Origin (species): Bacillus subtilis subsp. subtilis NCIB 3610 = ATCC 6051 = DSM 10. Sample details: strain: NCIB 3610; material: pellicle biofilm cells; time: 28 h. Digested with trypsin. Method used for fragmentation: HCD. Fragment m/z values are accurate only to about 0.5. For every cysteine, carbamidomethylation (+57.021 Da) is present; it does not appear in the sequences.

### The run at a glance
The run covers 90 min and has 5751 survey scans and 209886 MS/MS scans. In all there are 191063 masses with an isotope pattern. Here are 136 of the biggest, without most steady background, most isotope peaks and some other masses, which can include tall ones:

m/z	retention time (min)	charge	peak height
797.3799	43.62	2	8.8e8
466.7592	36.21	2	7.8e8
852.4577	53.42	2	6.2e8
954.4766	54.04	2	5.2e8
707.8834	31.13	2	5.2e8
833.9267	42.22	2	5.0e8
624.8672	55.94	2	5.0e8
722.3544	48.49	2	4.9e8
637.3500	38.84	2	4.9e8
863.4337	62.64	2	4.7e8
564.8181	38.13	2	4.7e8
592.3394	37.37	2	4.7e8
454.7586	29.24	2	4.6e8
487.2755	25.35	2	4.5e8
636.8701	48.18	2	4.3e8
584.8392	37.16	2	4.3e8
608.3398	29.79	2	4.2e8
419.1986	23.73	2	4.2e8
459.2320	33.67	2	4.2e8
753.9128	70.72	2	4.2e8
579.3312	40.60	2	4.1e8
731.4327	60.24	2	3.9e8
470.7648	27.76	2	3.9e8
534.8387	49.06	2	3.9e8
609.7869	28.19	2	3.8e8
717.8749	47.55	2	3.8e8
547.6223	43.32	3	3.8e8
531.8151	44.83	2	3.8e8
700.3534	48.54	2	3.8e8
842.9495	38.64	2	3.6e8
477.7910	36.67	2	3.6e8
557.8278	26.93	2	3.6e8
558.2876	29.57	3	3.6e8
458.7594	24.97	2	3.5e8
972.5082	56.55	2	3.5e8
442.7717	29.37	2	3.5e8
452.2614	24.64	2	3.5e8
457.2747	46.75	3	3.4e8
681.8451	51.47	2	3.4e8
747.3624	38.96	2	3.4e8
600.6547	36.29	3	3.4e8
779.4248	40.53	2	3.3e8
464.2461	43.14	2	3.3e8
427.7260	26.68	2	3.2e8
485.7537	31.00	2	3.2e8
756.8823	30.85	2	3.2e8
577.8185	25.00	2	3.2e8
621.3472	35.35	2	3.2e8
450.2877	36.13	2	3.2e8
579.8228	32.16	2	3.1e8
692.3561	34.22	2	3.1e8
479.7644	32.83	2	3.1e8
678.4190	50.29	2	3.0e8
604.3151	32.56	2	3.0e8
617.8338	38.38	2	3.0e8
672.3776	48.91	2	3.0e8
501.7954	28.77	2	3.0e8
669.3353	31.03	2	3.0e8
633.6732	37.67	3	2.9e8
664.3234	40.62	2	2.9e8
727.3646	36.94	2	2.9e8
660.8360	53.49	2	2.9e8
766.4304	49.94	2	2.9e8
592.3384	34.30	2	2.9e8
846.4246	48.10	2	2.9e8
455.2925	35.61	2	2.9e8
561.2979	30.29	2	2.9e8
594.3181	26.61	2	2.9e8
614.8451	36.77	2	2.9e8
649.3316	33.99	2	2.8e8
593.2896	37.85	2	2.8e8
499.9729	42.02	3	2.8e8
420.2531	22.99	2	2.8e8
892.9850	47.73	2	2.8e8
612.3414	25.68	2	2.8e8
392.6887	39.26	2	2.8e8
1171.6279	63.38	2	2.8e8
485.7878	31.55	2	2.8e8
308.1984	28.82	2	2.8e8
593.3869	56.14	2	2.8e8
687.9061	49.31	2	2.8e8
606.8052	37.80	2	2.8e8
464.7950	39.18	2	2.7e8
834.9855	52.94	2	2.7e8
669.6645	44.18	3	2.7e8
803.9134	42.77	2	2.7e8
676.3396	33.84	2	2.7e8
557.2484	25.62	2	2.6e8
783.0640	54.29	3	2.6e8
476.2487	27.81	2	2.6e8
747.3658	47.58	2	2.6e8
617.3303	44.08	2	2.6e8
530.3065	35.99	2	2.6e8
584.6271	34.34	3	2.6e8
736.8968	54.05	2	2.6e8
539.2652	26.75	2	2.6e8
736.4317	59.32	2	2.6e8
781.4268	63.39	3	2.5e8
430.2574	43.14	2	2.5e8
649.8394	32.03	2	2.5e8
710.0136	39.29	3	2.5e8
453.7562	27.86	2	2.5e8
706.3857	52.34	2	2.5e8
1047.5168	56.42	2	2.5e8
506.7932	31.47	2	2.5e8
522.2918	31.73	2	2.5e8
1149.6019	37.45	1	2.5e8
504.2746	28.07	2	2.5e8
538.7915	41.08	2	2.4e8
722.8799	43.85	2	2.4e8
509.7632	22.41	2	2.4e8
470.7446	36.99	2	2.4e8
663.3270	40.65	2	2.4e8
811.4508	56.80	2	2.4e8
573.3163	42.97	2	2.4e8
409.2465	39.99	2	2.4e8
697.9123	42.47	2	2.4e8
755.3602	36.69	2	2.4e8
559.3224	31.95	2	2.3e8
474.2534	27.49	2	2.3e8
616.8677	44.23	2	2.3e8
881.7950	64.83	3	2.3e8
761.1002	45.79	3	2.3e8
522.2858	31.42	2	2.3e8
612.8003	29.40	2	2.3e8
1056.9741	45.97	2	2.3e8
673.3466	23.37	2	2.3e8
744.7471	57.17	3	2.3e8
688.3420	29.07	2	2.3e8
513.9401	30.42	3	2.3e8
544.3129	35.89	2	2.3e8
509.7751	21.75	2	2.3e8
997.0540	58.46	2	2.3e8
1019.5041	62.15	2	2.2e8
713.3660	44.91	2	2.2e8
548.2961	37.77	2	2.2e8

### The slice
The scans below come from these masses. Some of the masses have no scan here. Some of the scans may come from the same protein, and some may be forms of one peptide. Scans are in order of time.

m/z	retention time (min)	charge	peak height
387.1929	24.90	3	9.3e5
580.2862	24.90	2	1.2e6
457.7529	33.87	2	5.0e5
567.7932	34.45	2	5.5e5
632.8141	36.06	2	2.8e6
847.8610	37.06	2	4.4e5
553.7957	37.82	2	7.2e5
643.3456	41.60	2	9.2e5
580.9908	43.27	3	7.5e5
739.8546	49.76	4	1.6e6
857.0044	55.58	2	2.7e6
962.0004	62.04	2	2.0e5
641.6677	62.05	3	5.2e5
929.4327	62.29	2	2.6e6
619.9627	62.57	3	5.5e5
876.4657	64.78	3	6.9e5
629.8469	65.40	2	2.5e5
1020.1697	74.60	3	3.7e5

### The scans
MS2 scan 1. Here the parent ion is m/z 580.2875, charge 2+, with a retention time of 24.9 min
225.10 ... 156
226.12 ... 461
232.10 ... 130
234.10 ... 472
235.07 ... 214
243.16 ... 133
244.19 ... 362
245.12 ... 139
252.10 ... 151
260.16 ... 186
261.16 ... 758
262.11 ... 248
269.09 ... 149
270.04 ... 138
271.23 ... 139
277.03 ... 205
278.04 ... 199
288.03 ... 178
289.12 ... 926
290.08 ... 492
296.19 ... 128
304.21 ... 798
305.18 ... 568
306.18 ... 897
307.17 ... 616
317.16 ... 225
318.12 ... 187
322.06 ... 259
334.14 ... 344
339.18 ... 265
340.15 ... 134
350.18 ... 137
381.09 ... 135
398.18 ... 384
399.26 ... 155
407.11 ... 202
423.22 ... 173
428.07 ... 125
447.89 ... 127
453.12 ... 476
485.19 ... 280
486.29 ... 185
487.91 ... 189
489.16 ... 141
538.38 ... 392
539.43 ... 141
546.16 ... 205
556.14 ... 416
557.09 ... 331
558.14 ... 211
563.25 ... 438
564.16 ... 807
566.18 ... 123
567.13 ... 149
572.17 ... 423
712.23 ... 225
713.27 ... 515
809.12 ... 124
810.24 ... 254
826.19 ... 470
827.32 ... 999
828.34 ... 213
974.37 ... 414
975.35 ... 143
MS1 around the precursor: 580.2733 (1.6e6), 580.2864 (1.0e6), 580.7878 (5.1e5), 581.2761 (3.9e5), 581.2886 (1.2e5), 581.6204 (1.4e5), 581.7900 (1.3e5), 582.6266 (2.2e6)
Assignment: WFNGVASHNK - 0.99
Source protein: Phospholipase YtpA (ytpA, O34705)
Ion assignments: y2-H2O at 243.16, y2 at 261.16, a2 at 306.18, b2 at 334.14, y3 at 398.18, y4 at 485.19, y5 at 556.14, y7 at 712.23, y8 at 826.19

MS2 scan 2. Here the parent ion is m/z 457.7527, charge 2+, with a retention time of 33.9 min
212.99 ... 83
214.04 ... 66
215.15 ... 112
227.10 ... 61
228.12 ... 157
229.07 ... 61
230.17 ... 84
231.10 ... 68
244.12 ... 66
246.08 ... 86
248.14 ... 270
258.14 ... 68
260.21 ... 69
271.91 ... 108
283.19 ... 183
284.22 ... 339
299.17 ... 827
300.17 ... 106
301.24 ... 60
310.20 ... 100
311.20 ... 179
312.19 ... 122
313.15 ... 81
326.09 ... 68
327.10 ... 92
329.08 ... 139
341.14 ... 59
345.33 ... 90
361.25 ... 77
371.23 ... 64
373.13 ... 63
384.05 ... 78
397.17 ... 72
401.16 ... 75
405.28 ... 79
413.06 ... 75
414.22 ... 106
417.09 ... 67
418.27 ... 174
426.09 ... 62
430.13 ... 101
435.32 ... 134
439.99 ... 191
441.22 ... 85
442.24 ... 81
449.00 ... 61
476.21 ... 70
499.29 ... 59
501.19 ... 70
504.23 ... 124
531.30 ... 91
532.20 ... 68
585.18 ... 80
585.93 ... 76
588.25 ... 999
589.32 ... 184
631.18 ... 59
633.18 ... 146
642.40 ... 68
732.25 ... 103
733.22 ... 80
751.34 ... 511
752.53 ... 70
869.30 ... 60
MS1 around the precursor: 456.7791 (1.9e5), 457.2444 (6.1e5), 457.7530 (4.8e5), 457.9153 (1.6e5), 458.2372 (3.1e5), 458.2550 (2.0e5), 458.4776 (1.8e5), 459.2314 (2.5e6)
Assignment: YYGLGLTK - 0.99
Source protein: Uncharacterized protein YfjB (yfjB, O31557)
Ion assignments: y2 at 248.14, a2 at 299.17, b2 at 327.10, y3 at 361.25, b3 at 384.05, y4-NH3 at 401.16, y4 at 418.27, y5 at 531.30, y6 at 588.25, y6 M+1 at 589.32, y7 at 751.34, y7 M+1 at 752.53

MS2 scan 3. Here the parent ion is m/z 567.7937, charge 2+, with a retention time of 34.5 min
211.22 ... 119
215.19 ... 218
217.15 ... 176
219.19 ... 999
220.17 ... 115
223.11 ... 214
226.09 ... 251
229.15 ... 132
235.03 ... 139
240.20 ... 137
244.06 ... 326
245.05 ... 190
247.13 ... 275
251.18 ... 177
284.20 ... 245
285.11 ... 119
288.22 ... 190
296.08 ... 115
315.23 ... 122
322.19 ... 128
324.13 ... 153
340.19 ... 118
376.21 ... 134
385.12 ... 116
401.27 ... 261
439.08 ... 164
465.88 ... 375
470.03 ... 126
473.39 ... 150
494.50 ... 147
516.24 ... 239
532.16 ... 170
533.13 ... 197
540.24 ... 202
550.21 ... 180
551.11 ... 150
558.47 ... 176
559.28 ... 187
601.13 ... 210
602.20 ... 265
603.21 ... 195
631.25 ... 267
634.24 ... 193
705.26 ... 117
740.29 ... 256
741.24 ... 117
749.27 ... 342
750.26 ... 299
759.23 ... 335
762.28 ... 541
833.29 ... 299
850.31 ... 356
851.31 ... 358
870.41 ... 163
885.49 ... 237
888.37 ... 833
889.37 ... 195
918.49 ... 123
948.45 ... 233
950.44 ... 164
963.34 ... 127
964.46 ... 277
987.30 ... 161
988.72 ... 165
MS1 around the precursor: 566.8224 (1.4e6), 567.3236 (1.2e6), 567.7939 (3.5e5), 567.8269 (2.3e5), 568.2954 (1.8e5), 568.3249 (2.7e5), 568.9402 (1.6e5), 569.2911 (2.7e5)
Assignment: FVEQDDILR - 0.99
Source protein: Uncharacterized protein YfjB (yfjB, O31557)
Ion assignments: a2 at 219.19, b2-H2O at 229.15, b2 at 247.13, y2 at 288.22, b3 at 376.21, y3 at 401.27, y4 at 516.24, b5-H2O at 601.13, b5-NH3 at 602.20, y5 at 631.25, y6 at 759.23, y7-H2O at 870.41, y7 at 888.37, y7 M+1 at 889.37, y8 at 987.30

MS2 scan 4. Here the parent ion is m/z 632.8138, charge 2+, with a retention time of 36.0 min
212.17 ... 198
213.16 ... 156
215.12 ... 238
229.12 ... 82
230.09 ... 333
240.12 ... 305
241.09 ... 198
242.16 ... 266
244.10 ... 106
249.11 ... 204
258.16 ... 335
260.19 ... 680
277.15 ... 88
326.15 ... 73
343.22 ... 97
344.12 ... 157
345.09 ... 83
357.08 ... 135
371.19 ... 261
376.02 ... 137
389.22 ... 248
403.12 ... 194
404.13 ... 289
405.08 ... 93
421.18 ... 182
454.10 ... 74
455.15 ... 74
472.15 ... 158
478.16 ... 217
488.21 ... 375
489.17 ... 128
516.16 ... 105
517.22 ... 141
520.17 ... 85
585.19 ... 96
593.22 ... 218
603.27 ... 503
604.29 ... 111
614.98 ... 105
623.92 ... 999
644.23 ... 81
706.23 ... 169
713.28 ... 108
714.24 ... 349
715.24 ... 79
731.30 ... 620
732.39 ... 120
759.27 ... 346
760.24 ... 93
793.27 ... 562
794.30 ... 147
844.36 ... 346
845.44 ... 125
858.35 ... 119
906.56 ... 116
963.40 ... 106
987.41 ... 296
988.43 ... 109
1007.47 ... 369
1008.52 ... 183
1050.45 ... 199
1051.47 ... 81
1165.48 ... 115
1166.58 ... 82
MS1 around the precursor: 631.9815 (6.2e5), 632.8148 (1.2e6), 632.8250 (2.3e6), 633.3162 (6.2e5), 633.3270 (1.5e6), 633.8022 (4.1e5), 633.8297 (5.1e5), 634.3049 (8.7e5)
Assignment: VDSGLSIDMATR - 0.99
Source protein: Phospholipase YtpA (ytpA, O34705)
Ion assignments: b2 at 215.12, b5-H2O at 454.10, b5 at 472.15, y4 at 478.16, y5 at 593.22, precursor-H2O++ at 623.92, y6 at 706.23, y7 at 793.27, y7 M+1 at 794.30, y9 at 963.40, y10 at 1050.45, y10 M+1 at 1051.47, y11 at 1165.48, y11 M+1 at 1166.58

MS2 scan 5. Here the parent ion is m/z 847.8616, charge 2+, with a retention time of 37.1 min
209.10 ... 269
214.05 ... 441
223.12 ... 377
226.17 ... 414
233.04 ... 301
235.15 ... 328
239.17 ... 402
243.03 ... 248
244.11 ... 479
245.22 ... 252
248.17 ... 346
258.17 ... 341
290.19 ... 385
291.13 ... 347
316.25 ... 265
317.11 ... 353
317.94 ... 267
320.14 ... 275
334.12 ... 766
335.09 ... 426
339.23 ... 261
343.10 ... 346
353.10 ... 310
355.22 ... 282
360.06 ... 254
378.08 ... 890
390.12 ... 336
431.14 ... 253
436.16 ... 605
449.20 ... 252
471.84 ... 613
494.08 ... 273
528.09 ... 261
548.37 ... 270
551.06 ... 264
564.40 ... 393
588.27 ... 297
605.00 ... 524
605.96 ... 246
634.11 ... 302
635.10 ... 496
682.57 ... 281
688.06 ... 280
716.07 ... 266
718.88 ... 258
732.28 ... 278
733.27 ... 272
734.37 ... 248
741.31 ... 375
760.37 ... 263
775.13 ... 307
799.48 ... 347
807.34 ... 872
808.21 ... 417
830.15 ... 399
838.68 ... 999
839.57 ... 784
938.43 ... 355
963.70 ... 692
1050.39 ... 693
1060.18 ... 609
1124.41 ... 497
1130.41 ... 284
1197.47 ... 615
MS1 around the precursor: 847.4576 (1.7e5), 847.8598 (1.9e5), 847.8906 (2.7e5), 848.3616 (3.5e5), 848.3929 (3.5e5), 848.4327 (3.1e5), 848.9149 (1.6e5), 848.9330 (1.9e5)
Assignment: YSSCFSGVGDAWSSGK - 0.99
Source protein: Uncharacterized protein YfjB (yfjB, O31557)
Ion assignments: a2 at 223.12, b2-H2O at 233.04, b3-H2O at 320.14, y4-H2O at 360.06, y4 at 378.08, y5 at 564.40, y6 at 635.10, b6 at 732.28, y8 at 807.34, y8 M+1 at 808.21, precursor-H2O++ at 838.68, y11 at 1050.39, b10 at 1060.18, y12 at 1197.47

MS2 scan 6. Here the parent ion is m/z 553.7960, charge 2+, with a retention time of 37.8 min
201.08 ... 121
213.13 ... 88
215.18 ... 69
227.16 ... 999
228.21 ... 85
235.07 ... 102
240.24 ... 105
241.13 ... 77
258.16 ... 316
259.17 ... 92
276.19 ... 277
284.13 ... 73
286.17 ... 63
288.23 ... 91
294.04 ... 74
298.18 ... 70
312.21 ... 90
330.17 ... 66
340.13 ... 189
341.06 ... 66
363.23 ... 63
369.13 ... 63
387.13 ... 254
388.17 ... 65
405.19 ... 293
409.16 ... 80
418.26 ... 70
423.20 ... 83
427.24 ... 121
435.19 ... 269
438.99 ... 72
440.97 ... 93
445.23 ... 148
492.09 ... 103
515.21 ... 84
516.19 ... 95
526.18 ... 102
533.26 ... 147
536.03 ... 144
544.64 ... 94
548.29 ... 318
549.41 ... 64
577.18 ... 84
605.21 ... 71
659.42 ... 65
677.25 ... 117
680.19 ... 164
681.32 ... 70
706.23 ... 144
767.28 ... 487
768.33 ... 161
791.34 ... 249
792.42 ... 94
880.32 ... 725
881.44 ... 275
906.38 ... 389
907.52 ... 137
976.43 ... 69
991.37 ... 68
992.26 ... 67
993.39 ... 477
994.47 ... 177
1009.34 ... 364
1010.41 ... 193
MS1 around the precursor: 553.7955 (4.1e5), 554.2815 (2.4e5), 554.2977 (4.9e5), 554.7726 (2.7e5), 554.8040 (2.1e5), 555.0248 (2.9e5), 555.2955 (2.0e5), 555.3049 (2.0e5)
Assignment: LSDNEIFIR - 0.99
Source protein: Uncharacterized protein YfjB (yfjB, O31557)
Ion assignments: b2 at 201.08, y2 at 288.23, b3-H2O at 298.18, y5-H2O++ at 330.17, y3-NH3 at 418.26, y3 at 435.19, precursor-H2O++ at 544.64, y4 at 548.29, y4 M+1 at 549.41, y5-H2O at 659.42, y5 at 677.25, y6 at 791.34, y6 M+1 at 792.42, y7 at 906.38, y7 M+1 at 907.52, y8-NH3 at 976.43, y8 at 993.39, y8 M+1 at 994.47

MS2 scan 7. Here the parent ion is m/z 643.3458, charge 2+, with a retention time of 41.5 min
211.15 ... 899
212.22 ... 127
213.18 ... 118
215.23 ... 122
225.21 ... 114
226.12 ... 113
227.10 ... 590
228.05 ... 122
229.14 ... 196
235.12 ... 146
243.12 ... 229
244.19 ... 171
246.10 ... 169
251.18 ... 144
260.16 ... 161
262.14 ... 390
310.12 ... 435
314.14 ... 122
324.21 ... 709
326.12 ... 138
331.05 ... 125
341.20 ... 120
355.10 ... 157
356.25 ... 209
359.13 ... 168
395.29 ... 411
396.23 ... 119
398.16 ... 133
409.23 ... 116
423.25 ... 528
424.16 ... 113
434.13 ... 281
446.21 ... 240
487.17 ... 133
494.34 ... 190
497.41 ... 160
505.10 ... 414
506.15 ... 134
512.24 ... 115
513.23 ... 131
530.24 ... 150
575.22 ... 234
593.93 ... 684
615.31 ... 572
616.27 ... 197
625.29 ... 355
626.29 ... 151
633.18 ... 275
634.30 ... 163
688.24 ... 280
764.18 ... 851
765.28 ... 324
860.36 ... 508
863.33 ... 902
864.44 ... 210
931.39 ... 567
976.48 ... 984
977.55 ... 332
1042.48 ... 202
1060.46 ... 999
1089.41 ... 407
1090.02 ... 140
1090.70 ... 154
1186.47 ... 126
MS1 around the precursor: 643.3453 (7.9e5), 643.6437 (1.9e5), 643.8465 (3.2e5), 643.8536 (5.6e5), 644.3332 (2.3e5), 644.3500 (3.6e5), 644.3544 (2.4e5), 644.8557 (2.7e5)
Assignment: VPLLVMQAGDDK - 0.99
Source protein: Phospholipase YtpA (ytpA, O34705)
Ion assignments: y2 at 262.14, b3 at 310.12, y3-H2O at 359.13, b4 at 423.25, b4 M+1 at 424.16, y4 at 434.13, y5-H2O at 487.17, a5 at 494.34, y5 at 505.10, y5 M+1 at 506.15, y11++ at 593.93, y6 at 633.18, y7 at 764.18, y7 M+1 at 765.28, y8 at 863.33, y8 M+1 at 864.44, y9 at 976.48, y9 M+1 at 977.55, y10 at 1089.41, y11 at 1186.47

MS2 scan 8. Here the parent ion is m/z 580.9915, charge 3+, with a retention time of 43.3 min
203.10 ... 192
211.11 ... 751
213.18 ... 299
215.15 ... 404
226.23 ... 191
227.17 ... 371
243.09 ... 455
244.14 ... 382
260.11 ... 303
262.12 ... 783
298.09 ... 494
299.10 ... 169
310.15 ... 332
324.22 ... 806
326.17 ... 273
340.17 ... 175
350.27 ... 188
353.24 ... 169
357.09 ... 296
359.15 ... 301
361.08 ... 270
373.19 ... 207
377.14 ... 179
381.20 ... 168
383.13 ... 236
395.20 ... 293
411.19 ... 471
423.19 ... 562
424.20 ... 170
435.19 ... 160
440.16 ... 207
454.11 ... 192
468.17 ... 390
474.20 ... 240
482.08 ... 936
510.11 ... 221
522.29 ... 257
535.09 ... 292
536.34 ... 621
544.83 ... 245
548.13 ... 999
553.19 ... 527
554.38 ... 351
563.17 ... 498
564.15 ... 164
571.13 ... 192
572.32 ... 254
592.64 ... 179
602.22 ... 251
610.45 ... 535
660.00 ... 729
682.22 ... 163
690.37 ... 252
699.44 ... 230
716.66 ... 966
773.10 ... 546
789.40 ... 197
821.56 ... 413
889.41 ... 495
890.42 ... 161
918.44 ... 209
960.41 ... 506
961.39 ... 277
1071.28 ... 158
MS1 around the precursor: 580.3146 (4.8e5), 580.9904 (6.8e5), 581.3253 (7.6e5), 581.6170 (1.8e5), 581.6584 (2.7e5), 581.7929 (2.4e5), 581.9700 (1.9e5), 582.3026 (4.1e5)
Against scan 7, the neutral mass is about 455.28 Da heavier. Recurring here: that scan's b3, b4 and y2. Shifted by that mass, divided by the ion's charge: that scan's y4 to 889.41 (y8 here), y5 to 960.41 (y9 here), y11++ to 821.56 (y15++ here).
Assignment: VPLLVMQAGDDKLVDK - 0.99
Source protein: Phospholipase YtpA (ytpA, O34705)
Ion assignments: y2 at 262.12, b3 at 310.15, y6++ at 359.15, y3 at 361.08, a4 at 395.20, b4 at 423.19, b4 M+1 at 424.20, y4 at 474.20, b5 at 522.29, y10++ at 544.83, y15+++ at 548.13, y11++ at 610.45, y12++ at 660.00, y13++ at 716.66, y14++ at 773.10, y15++ at 821.56, y8 at 889.41, y8 M+1 at 890.42, y9 at 960.41, y9 M+1 at 961.39

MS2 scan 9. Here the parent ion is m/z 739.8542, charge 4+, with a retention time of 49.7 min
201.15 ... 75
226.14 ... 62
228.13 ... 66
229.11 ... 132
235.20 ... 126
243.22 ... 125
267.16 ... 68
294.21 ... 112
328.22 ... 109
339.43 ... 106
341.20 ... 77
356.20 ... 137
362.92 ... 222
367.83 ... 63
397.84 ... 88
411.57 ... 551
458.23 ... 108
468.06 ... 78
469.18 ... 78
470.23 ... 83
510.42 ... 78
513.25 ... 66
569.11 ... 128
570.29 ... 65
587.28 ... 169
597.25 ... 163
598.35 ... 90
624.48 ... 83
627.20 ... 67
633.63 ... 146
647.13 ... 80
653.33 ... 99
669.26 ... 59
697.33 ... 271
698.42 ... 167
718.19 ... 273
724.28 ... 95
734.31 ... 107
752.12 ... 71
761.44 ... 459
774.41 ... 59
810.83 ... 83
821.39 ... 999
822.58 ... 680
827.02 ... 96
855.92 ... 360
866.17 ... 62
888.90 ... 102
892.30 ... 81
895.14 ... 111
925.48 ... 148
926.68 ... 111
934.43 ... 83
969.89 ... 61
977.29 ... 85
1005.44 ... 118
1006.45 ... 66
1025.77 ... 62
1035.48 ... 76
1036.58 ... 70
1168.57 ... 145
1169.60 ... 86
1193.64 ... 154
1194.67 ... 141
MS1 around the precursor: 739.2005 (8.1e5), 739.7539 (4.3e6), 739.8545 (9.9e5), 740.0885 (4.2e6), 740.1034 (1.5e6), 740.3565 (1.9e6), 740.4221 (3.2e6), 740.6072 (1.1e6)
Assignment: AYREWEGLYHEIFNEPEREDVFK - 0.90
Source protein: Phospholipase YtpA (ytpA, O34705)
Ion assignments: b2 at 235.20, y2 at 294.21, y8++ at 510.42, y14+++ at 597.25, b10++ at 653.33, b11++ at 718.19, y12++ at 761.44, b7 at 892.30, y14++ at 895.14, b8 at 1005.44, b8 M+1 at 1006.45, b9 at 1168.57, b9 M+1 at 1169.60

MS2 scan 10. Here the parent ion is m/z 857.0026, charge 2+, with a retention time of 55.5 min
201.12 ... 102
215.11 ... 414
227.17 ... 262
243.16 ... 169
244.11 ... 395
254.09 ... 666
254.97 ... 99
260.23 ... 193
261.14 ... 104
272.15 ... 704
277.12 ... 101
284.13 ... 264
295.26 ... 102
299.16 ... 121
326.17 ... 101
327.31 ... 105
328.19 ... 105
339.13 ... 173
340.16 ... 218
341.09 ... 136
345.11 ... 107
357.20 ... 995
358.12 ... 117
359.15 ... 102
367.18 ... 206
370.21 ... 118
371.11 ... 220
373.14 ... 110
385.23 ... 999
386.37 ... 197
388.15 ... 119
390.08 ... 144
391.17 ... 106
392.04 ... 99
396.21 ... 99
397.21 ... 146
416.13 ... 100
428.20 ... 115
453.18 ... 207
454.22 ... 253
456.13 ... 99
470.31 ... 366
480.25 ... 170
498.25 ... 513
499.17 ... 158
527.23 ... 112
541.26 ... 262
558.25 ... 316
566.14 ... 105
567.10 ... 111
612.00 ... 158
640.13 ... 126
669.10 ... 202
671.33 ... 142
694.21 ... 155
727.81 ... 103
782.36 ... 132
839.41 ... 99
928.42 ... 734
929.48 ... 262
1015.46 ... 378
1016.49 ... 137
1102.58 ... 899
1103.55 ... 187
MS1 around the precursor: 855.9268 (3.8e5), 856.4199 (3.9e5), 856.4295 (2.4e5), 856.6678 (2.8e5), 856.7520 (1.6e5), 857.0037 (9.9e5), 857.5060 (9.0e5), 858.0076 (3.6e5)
Assignment: ITGIILSSPCLGLQIK - 0.99
Source protein: Phospholipase YtpA (ytpA, O34705)
Ion assignments: b2 at 215.11, y2-NH3 at 243.16, a3 at 244.11, b3-H2O at 254.09, y2 at 260.23, b3 at 272.15, a4 at 357.20, b4-H2O at 367.18, y3-H2O at 370.21, y3-NH3 at 371.11, b4 at 385.23, b4 M+1 at 386.37, y3 at 388.15, a5 at 470.31, b5-H2O at 480.25, b5 at 498.25, b5 M+1 at 499.17, y5-NH3 at 541.26, y5 at 558.25, y6 at 671.33, y8 at 928.42, y8 M+1 at 929.48, y9 at 1015.46, y9 M+1 at 1016.49, y10 at 1102.58, y10 M+1 at 1103.55

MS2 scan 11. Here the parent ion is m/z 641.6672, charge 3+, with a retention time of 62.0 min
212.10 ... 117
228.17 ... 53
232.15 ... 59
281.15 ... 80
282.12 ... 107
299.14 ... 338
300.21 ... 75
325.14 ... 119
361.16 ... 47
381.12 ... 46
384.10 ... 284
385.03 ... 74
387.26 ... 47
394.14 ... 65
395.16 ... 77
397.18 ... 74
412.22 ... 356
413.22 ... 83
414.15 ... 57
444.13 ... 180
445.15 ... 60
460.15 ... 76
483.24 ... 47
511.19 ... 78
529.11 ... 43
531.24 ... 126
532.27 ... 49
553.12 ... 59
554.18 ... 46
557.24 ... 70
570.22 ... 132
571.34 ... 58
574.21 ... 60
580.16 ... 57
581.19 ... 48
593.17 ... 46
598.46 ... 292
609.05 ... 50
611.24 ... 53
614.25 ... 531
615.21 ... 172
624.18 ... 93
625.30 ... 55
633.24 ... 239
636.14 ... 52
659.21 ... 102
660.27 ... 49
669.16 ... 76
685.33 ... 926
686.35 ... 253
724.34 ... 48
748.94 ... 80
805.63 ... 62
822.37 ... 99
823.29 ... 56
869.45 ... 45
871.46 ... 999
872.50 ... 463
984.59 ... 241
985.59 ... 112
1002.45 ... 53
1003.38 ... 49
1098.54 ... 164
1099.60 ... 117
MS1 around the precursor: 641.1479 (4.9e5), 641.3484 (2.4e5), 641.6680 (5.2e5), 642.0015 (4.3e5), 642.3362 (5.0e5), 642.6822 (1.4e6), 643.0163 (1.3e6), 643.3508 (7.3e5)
Assignment: PLADITLYDVYQAVEGR - 0.90
Source protein: Putative HTH-type transcriptional regulator YwgB (ywgB, P71047)
Ion assignments: y2 at 232.15, b3 at 282.12, y3 at 361.16, b4 at 397.18, b8++ at 444.13, y4 at 460.15, y5 at 531.24, y5 M+1 at 532.27, b6 at 611.24, b11++ at 633.24, y6 at 659.21, y6 M+1 at 660.27, b7 at 724.34, y7 at 822.37, y7 M+1 at 823.29, b8-H2O at 869.45, b9 at 1002.45

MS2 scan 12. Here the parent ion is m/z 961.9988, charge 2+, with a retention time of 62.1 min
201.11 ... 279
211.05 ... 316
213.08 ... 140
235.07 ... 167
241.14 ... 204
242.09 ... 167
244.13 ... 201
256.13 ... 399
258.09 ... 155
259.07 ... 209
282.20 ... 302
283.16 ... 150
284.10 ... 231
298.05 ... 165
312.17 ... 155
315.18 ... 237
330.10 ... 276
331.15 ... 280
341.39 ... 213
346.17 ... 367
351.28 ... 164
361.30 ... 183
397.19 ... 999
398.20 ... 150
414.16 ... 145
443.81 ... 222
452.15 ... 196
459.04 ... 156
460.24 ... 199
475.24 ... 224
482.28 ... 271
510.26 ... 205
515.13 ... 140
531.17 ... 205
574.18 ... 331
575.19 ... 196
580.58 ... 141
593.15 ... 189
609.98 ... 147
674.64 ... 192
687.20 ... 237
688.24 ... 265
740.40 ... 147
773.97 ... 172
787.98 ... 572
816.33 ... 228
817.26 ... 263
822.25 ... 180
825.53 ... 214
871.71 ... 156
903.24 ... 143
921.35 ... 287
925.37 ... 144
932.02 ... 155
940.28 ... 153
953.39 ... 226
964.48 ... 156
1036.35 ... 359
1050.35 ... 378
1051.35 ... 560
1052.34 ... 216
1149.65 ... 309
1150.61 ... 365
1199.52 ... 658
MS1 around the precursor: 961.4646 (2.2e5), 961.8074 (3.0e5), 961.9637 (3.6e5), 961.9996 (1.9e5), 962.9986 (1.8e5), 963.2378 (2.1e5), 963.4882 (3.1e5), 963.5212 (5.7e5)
The same neutral mass as scan 11, at another charge and at about the same time. Shared peaks include that scan's b3, b4, y3, y4, y5 and y7.
Assignment: PLADITLYDVYQAVEGR - 0.99
Source protein: Putative HTH-type transcriptional regulator YwgB (ywgB, P71047)
Ion assignments: b2 at 211.05, b3 at 282.20, y3 at 361.30, b4 at 397.19, b4 M+1 at 398.20, y4 at 460.24, a5 at 482.28, b5 at 510.26, y5 at 531.17, b6-H2O at 593.15, y7 at 822.25, y8 at 921.35, y9 at 1036.35, y10 at 1199.52

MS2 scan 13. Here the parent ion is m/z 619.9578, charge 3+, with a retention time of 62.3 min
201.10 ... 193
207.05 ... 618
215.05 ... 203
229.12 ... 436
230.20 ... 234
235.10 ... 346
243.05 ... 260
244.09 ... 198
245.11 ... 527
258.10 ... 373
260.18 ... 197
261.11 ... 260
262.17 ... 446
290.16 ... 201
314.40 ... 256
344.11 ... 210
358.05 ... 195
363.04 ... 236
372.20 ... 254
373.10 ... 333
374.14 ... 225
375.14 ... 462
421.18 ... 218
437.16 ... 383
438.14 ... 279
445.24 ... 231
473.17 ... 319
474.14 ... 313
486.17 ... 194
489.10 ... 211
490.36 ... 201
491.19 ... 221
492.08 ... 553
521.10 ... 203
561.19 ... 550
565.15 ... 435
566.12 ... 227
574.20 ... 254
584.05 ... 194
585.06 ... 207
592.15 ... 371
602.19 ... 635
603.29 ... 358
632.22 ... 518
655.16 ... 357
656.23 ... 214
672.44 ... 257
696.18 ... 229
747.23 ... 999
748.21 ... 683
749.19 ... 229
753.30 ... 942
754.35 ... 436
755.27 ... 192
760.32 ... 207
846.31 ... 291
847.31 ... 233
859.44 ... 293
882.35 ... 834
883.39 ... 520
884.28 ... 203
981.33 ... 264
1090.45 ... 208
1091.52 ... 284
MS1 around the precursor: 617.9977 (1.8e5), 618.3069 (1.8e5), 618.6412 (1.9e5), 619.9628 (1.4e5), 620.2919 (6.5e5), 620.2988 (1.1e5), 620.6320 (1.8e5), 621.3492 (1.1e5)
Assignment: SFQEYIDEVDAWIDK - 0.99
Source protein: Phospholipase YtpA (ytpA, O34705)
Ion assignments: a2 at 207.05, b2 at 235.10, y2 at 262.17, b3 at 363.04, y3 at 375.14, b4 at 492.08, y4 at 561.19, y10++ at 602.19, y5 at 632.22, b5 at 655.16, y6 at 747.23, y7 at 846.31, y9 at 1090.45

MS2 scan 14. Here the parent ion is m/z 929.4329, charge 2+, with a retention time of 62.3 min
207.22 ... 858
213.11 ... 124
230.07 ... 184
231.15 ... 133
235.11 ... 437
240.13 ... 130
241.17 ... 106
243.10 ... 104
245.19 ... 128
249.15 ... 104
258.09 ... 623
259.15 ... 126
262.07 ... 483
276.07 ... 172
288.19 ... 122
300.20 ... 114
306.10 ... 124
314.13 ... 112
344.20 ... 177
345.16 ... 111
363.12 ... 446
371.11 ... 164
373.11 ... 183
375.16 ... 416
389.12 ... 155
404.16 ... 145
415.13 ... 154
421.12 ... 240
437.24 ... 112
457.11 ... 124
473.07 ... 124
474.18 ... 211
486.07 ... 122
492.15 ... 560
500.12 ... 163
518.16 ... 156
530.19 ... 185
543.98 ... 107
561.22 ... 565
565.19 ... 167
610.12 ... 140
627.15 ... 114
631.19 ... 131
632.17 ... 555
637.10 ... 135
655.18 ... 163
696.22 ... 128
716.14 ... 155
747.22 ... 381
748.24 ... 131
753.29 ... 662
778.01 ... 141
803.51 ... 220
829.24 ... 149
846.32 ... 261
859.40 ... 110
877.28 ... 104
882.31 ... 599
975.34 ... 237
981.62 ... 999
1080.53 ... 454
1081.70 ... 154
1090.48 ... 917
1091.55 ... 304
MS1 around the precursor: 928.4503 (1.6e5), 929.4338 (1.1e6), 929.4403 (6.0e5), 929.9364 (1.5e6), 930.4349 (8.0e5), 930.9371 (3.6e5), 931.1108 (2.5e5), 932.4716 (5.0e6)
Same neutral mass as scan 13, in a different charge state and at about the same time. Shared peaks include scan 13's b5, y2, y3, y4, y5, y6, y7 and y9.
Assignment: SFQEYIDEVDAWIDK - 0.99
Source protein: Phospholipase YtpA (ytpA, O34705)
Ion assignments: b2 at 235.11, y2 at 262.07, b3 at 363.12, y3 at 375.16, b4-H2O at 474.18, b4 at 492.15, y4 at 561.22, a5 at 627.15, y5 at 632.17, b5 at 655.18, y6 at 747.22, y6 M+1 at 748.24, y7 at 846.32, y8 at 975.34, y9 at 1090.48, y9 M+1 at 1091.55

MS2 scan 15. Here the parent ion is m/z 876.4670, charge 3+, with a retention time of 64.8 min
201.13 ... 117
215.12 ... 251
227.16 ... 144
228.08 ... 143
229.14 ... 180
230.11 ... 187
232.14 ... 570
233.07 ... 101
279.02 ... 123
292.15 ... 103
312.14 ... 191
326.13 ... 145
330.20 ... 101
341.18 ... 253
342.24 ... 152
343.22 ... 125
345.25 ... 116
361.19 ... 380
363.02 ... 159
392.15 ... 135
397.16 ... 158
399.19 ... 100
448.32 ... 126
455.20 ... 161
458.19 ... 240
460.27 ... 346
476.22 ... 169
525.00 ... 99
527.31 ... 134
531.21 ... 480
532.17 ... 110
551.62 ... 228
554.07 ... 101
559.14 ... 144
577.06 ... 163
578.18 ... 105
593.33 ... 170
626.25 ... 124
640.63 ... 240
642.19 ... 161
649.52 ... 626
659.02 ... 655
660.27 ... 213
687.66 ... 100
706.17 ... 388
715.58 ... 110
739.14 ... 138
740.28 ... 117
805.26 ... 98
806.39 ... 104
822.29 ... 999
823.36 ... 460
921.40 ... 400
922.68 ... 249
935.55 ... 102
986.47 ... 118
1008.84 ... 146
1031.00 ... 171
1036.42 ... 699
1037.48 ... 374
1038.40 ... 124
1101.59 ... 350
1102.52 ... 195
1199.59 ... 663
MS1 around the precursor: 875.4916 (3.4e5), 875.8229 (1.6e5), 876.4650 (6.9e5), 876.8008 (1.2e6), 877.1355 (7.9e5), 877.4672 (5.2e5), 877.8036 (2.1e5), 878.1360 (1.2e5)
Against scan 12, this peptide measures about 704.40 Da heavier. Recurring here: scan 12's y3, y4, y5, y7, y8, y9 and y10. Moved by the same mass: that scan's b3 to 986.47 (b10 here), b4 to 1101.59 (b11 here).
Assignment: GGFTLTKPLADITLYDVYQAVEGR - 0.99
Source protein: Putative HTH-type transcriptional regulator YwgB (ywgB, P71047)
Ion assignments: y2-NH3 at 215.12, y2 at 232.14, y6++ at 330.20, y3 at 361.19, b4 at 363.02, b5-H2O or b9++ at 458.19, y4 at 460.27, b5 at 476.22, y5 at 531.21, y5 M+1 at 532.17, b13-H2O++ at 649.52, y7 at 822.29, y7 M+1 at 823.36, y8 at 921.40, b10 at 986.47, y9 at 1036.42, y9 M+1 at 1037.48, b11 at 1101.59, b11 M+1 at 1102.52, y10 at 1199.59

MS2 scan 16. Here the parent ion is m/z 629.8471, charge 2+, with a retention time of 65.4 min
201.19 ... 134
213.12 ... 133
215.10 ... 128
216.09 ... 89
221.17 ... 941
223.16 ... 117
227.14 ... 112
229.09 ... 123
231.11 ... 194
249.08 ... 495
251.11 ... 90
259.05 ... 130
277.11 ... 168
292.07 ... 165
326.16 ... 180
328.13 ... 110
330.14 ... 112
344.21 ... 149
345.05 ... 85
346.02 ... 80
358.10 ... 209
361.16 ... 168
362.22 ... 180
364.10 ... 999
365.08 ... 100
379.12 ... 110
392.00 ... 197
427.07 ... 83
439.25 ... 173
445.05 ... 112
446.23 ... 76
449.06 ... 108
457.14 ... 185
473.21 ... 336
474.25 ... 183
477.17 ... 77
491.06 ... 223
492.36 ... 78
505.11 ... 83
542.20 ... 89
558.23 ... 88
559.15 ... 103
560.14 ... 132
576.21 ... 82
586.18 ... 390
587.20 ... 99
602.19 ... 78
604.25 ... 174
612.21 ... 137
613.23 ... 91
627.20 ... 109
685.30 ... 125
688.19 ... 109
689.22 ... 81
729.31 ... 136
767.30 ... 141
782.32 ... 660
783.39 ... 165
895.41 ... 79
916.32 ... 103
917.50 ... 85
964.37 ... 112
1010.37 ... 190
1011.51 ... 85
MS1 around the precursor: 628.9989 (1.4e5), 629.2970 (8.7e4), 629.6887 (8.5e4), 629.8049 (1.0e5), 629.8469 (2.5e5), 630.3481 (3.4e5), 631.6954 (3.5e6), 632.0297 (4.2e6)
Assignment: TFDLPVFLLGH - 0.99
Source protein: Phospholipase YtpA (ytpA, O34705)
Ion assignments: y2 at 213.12, a2 at 221.17, b2-H2O at 231.11, b2 at 249.08, y3 at 326.16, b3 at 364.10, b3 M+1 at 365.08, y4 at 439.25, b4 at 477.17, y5 at 586.18, y5 M+1 at 587.20, y6 at 685.30, y7 at 782.32, y7 M+1 at 783.39, y8 at 895.41

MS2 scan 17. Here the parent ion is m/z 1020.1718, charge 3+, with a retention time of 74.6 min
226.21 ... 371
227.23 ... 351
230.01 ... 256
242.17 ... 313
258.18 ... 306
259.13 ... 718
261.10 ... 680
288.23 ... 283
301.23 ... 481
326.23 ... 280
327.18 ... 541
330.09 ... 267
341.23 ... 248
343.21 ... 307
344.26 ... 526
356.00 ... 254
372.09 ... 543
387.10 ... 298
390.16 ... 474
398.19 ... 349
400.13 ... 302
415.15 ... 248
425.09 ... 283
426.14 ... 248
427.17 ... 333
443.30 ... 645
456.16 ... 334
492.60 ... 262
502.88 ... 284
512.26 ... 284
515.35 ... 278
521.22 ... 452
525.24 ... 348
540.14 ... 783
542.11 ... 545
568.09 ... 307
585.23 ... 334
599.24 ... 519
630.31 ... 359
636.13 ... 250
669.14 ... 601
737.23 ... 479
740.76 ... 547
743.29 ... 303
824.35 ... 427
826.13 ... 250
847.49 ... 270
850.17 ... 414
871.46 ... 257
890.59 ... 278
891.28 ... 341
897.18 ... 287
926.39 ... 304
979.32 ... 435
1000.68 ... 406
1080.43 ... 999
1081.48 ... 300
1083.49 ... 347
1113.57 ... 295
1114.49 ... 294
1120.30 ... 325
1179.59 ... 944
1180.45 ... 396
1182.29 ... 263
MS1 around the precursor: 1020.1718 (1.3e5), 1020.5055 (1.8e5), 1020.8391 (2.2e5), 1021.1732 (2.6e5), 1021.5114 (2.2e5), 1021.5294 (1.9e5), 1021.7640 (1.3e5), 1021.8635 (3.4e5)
Assignment: SGNIAVDPDKLEQLANDVVTELTDMENK - 0.99
Source protein: Uncharacterized protein YfjB (yfjB, O31557)
Ion assignments: b3 at 259.13, y2 at 261.10, b4 at 372.09, y3 at 390.16, a5 at 415.15, b5-H2O at 425.09, b5 at 443.30, y4 at 521.22, b6 at 542.11, y5 at 636.13, y6 at 737.23, b14++ at 740.76, y7 at 850.17, b17++ at 891.28, y8 at 979.32, y9 at 1080.43, y9 M+1 at 1081.48, y10 at 1179.59, y10 M+1 at 1180.45

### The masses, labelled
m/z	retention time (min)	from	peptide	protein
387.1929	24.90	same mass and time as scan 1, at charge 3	WFNGVASHNK	ytpA
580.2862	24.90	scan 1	WFNGVASHNK	ytpA
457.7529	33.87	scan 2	YYGLGLTK	yfjB
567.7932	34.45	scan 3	FVEQDDILR	yfjB
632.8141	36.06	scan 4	VDSGLSIDMATR	ytpA
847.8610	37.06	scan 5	YSSCFSGVGDAWSSGK	yfjB
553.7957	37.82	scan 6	LSDNEIFIR	yfjB
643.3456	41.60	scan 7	VPLLVMQAGDDK	ytpA
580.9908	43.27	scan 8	VPLLVMQAGDDKLVDK	ytpA
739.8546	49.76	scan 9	AYREWEGLYHEIFNEPEREDVFK	ytpA
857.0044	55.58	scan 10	ITGIILSSPCLGLQIK	ytpA
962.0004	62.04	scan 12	PLADITLYDVYQAVEGR	ywgB
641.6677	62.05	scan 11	PLADITLYDVYQAVEGR	ywgB
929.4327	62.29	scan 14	SFQEYIDEVDAWIDK	ytpA
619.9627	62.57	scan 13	SFQEYIDEVDAWIDK	ytpA
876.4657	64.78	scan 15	GGFTLTKPLADITLYDVYQAVEGR	ywgB
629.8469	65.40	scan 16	TFDLPVFLLGH	ytpA
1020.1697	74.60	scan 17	SGNIAVDPDKLEQLANDVVTELTDMENK	yfjB

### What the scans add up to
- Scans 1, 4, 7, 8, 9, 10, 13, 14 and 16: 8 peptides of Phospholipase YtpA (ytpA, O34705). These scans cover residues 60-74, 77-87, 106-121, 142-153, 196-211 and 217-249 of its 259 residues.
- Scans 2, 3, 5, 6 and 17: 5 peptides of Uncharacterized protein YfjB (yfjB, O31557). These scans cover residues 2-29, 48-63, 69-77, 83-91 and 116-123 of its 407 residues.
- Scans 11, 12 and 15: 2 peptides of Putative HTH-type transcriptional regulator YwgB (ywgB, P71047). These scans cover residues 63-86 of its 156 residues.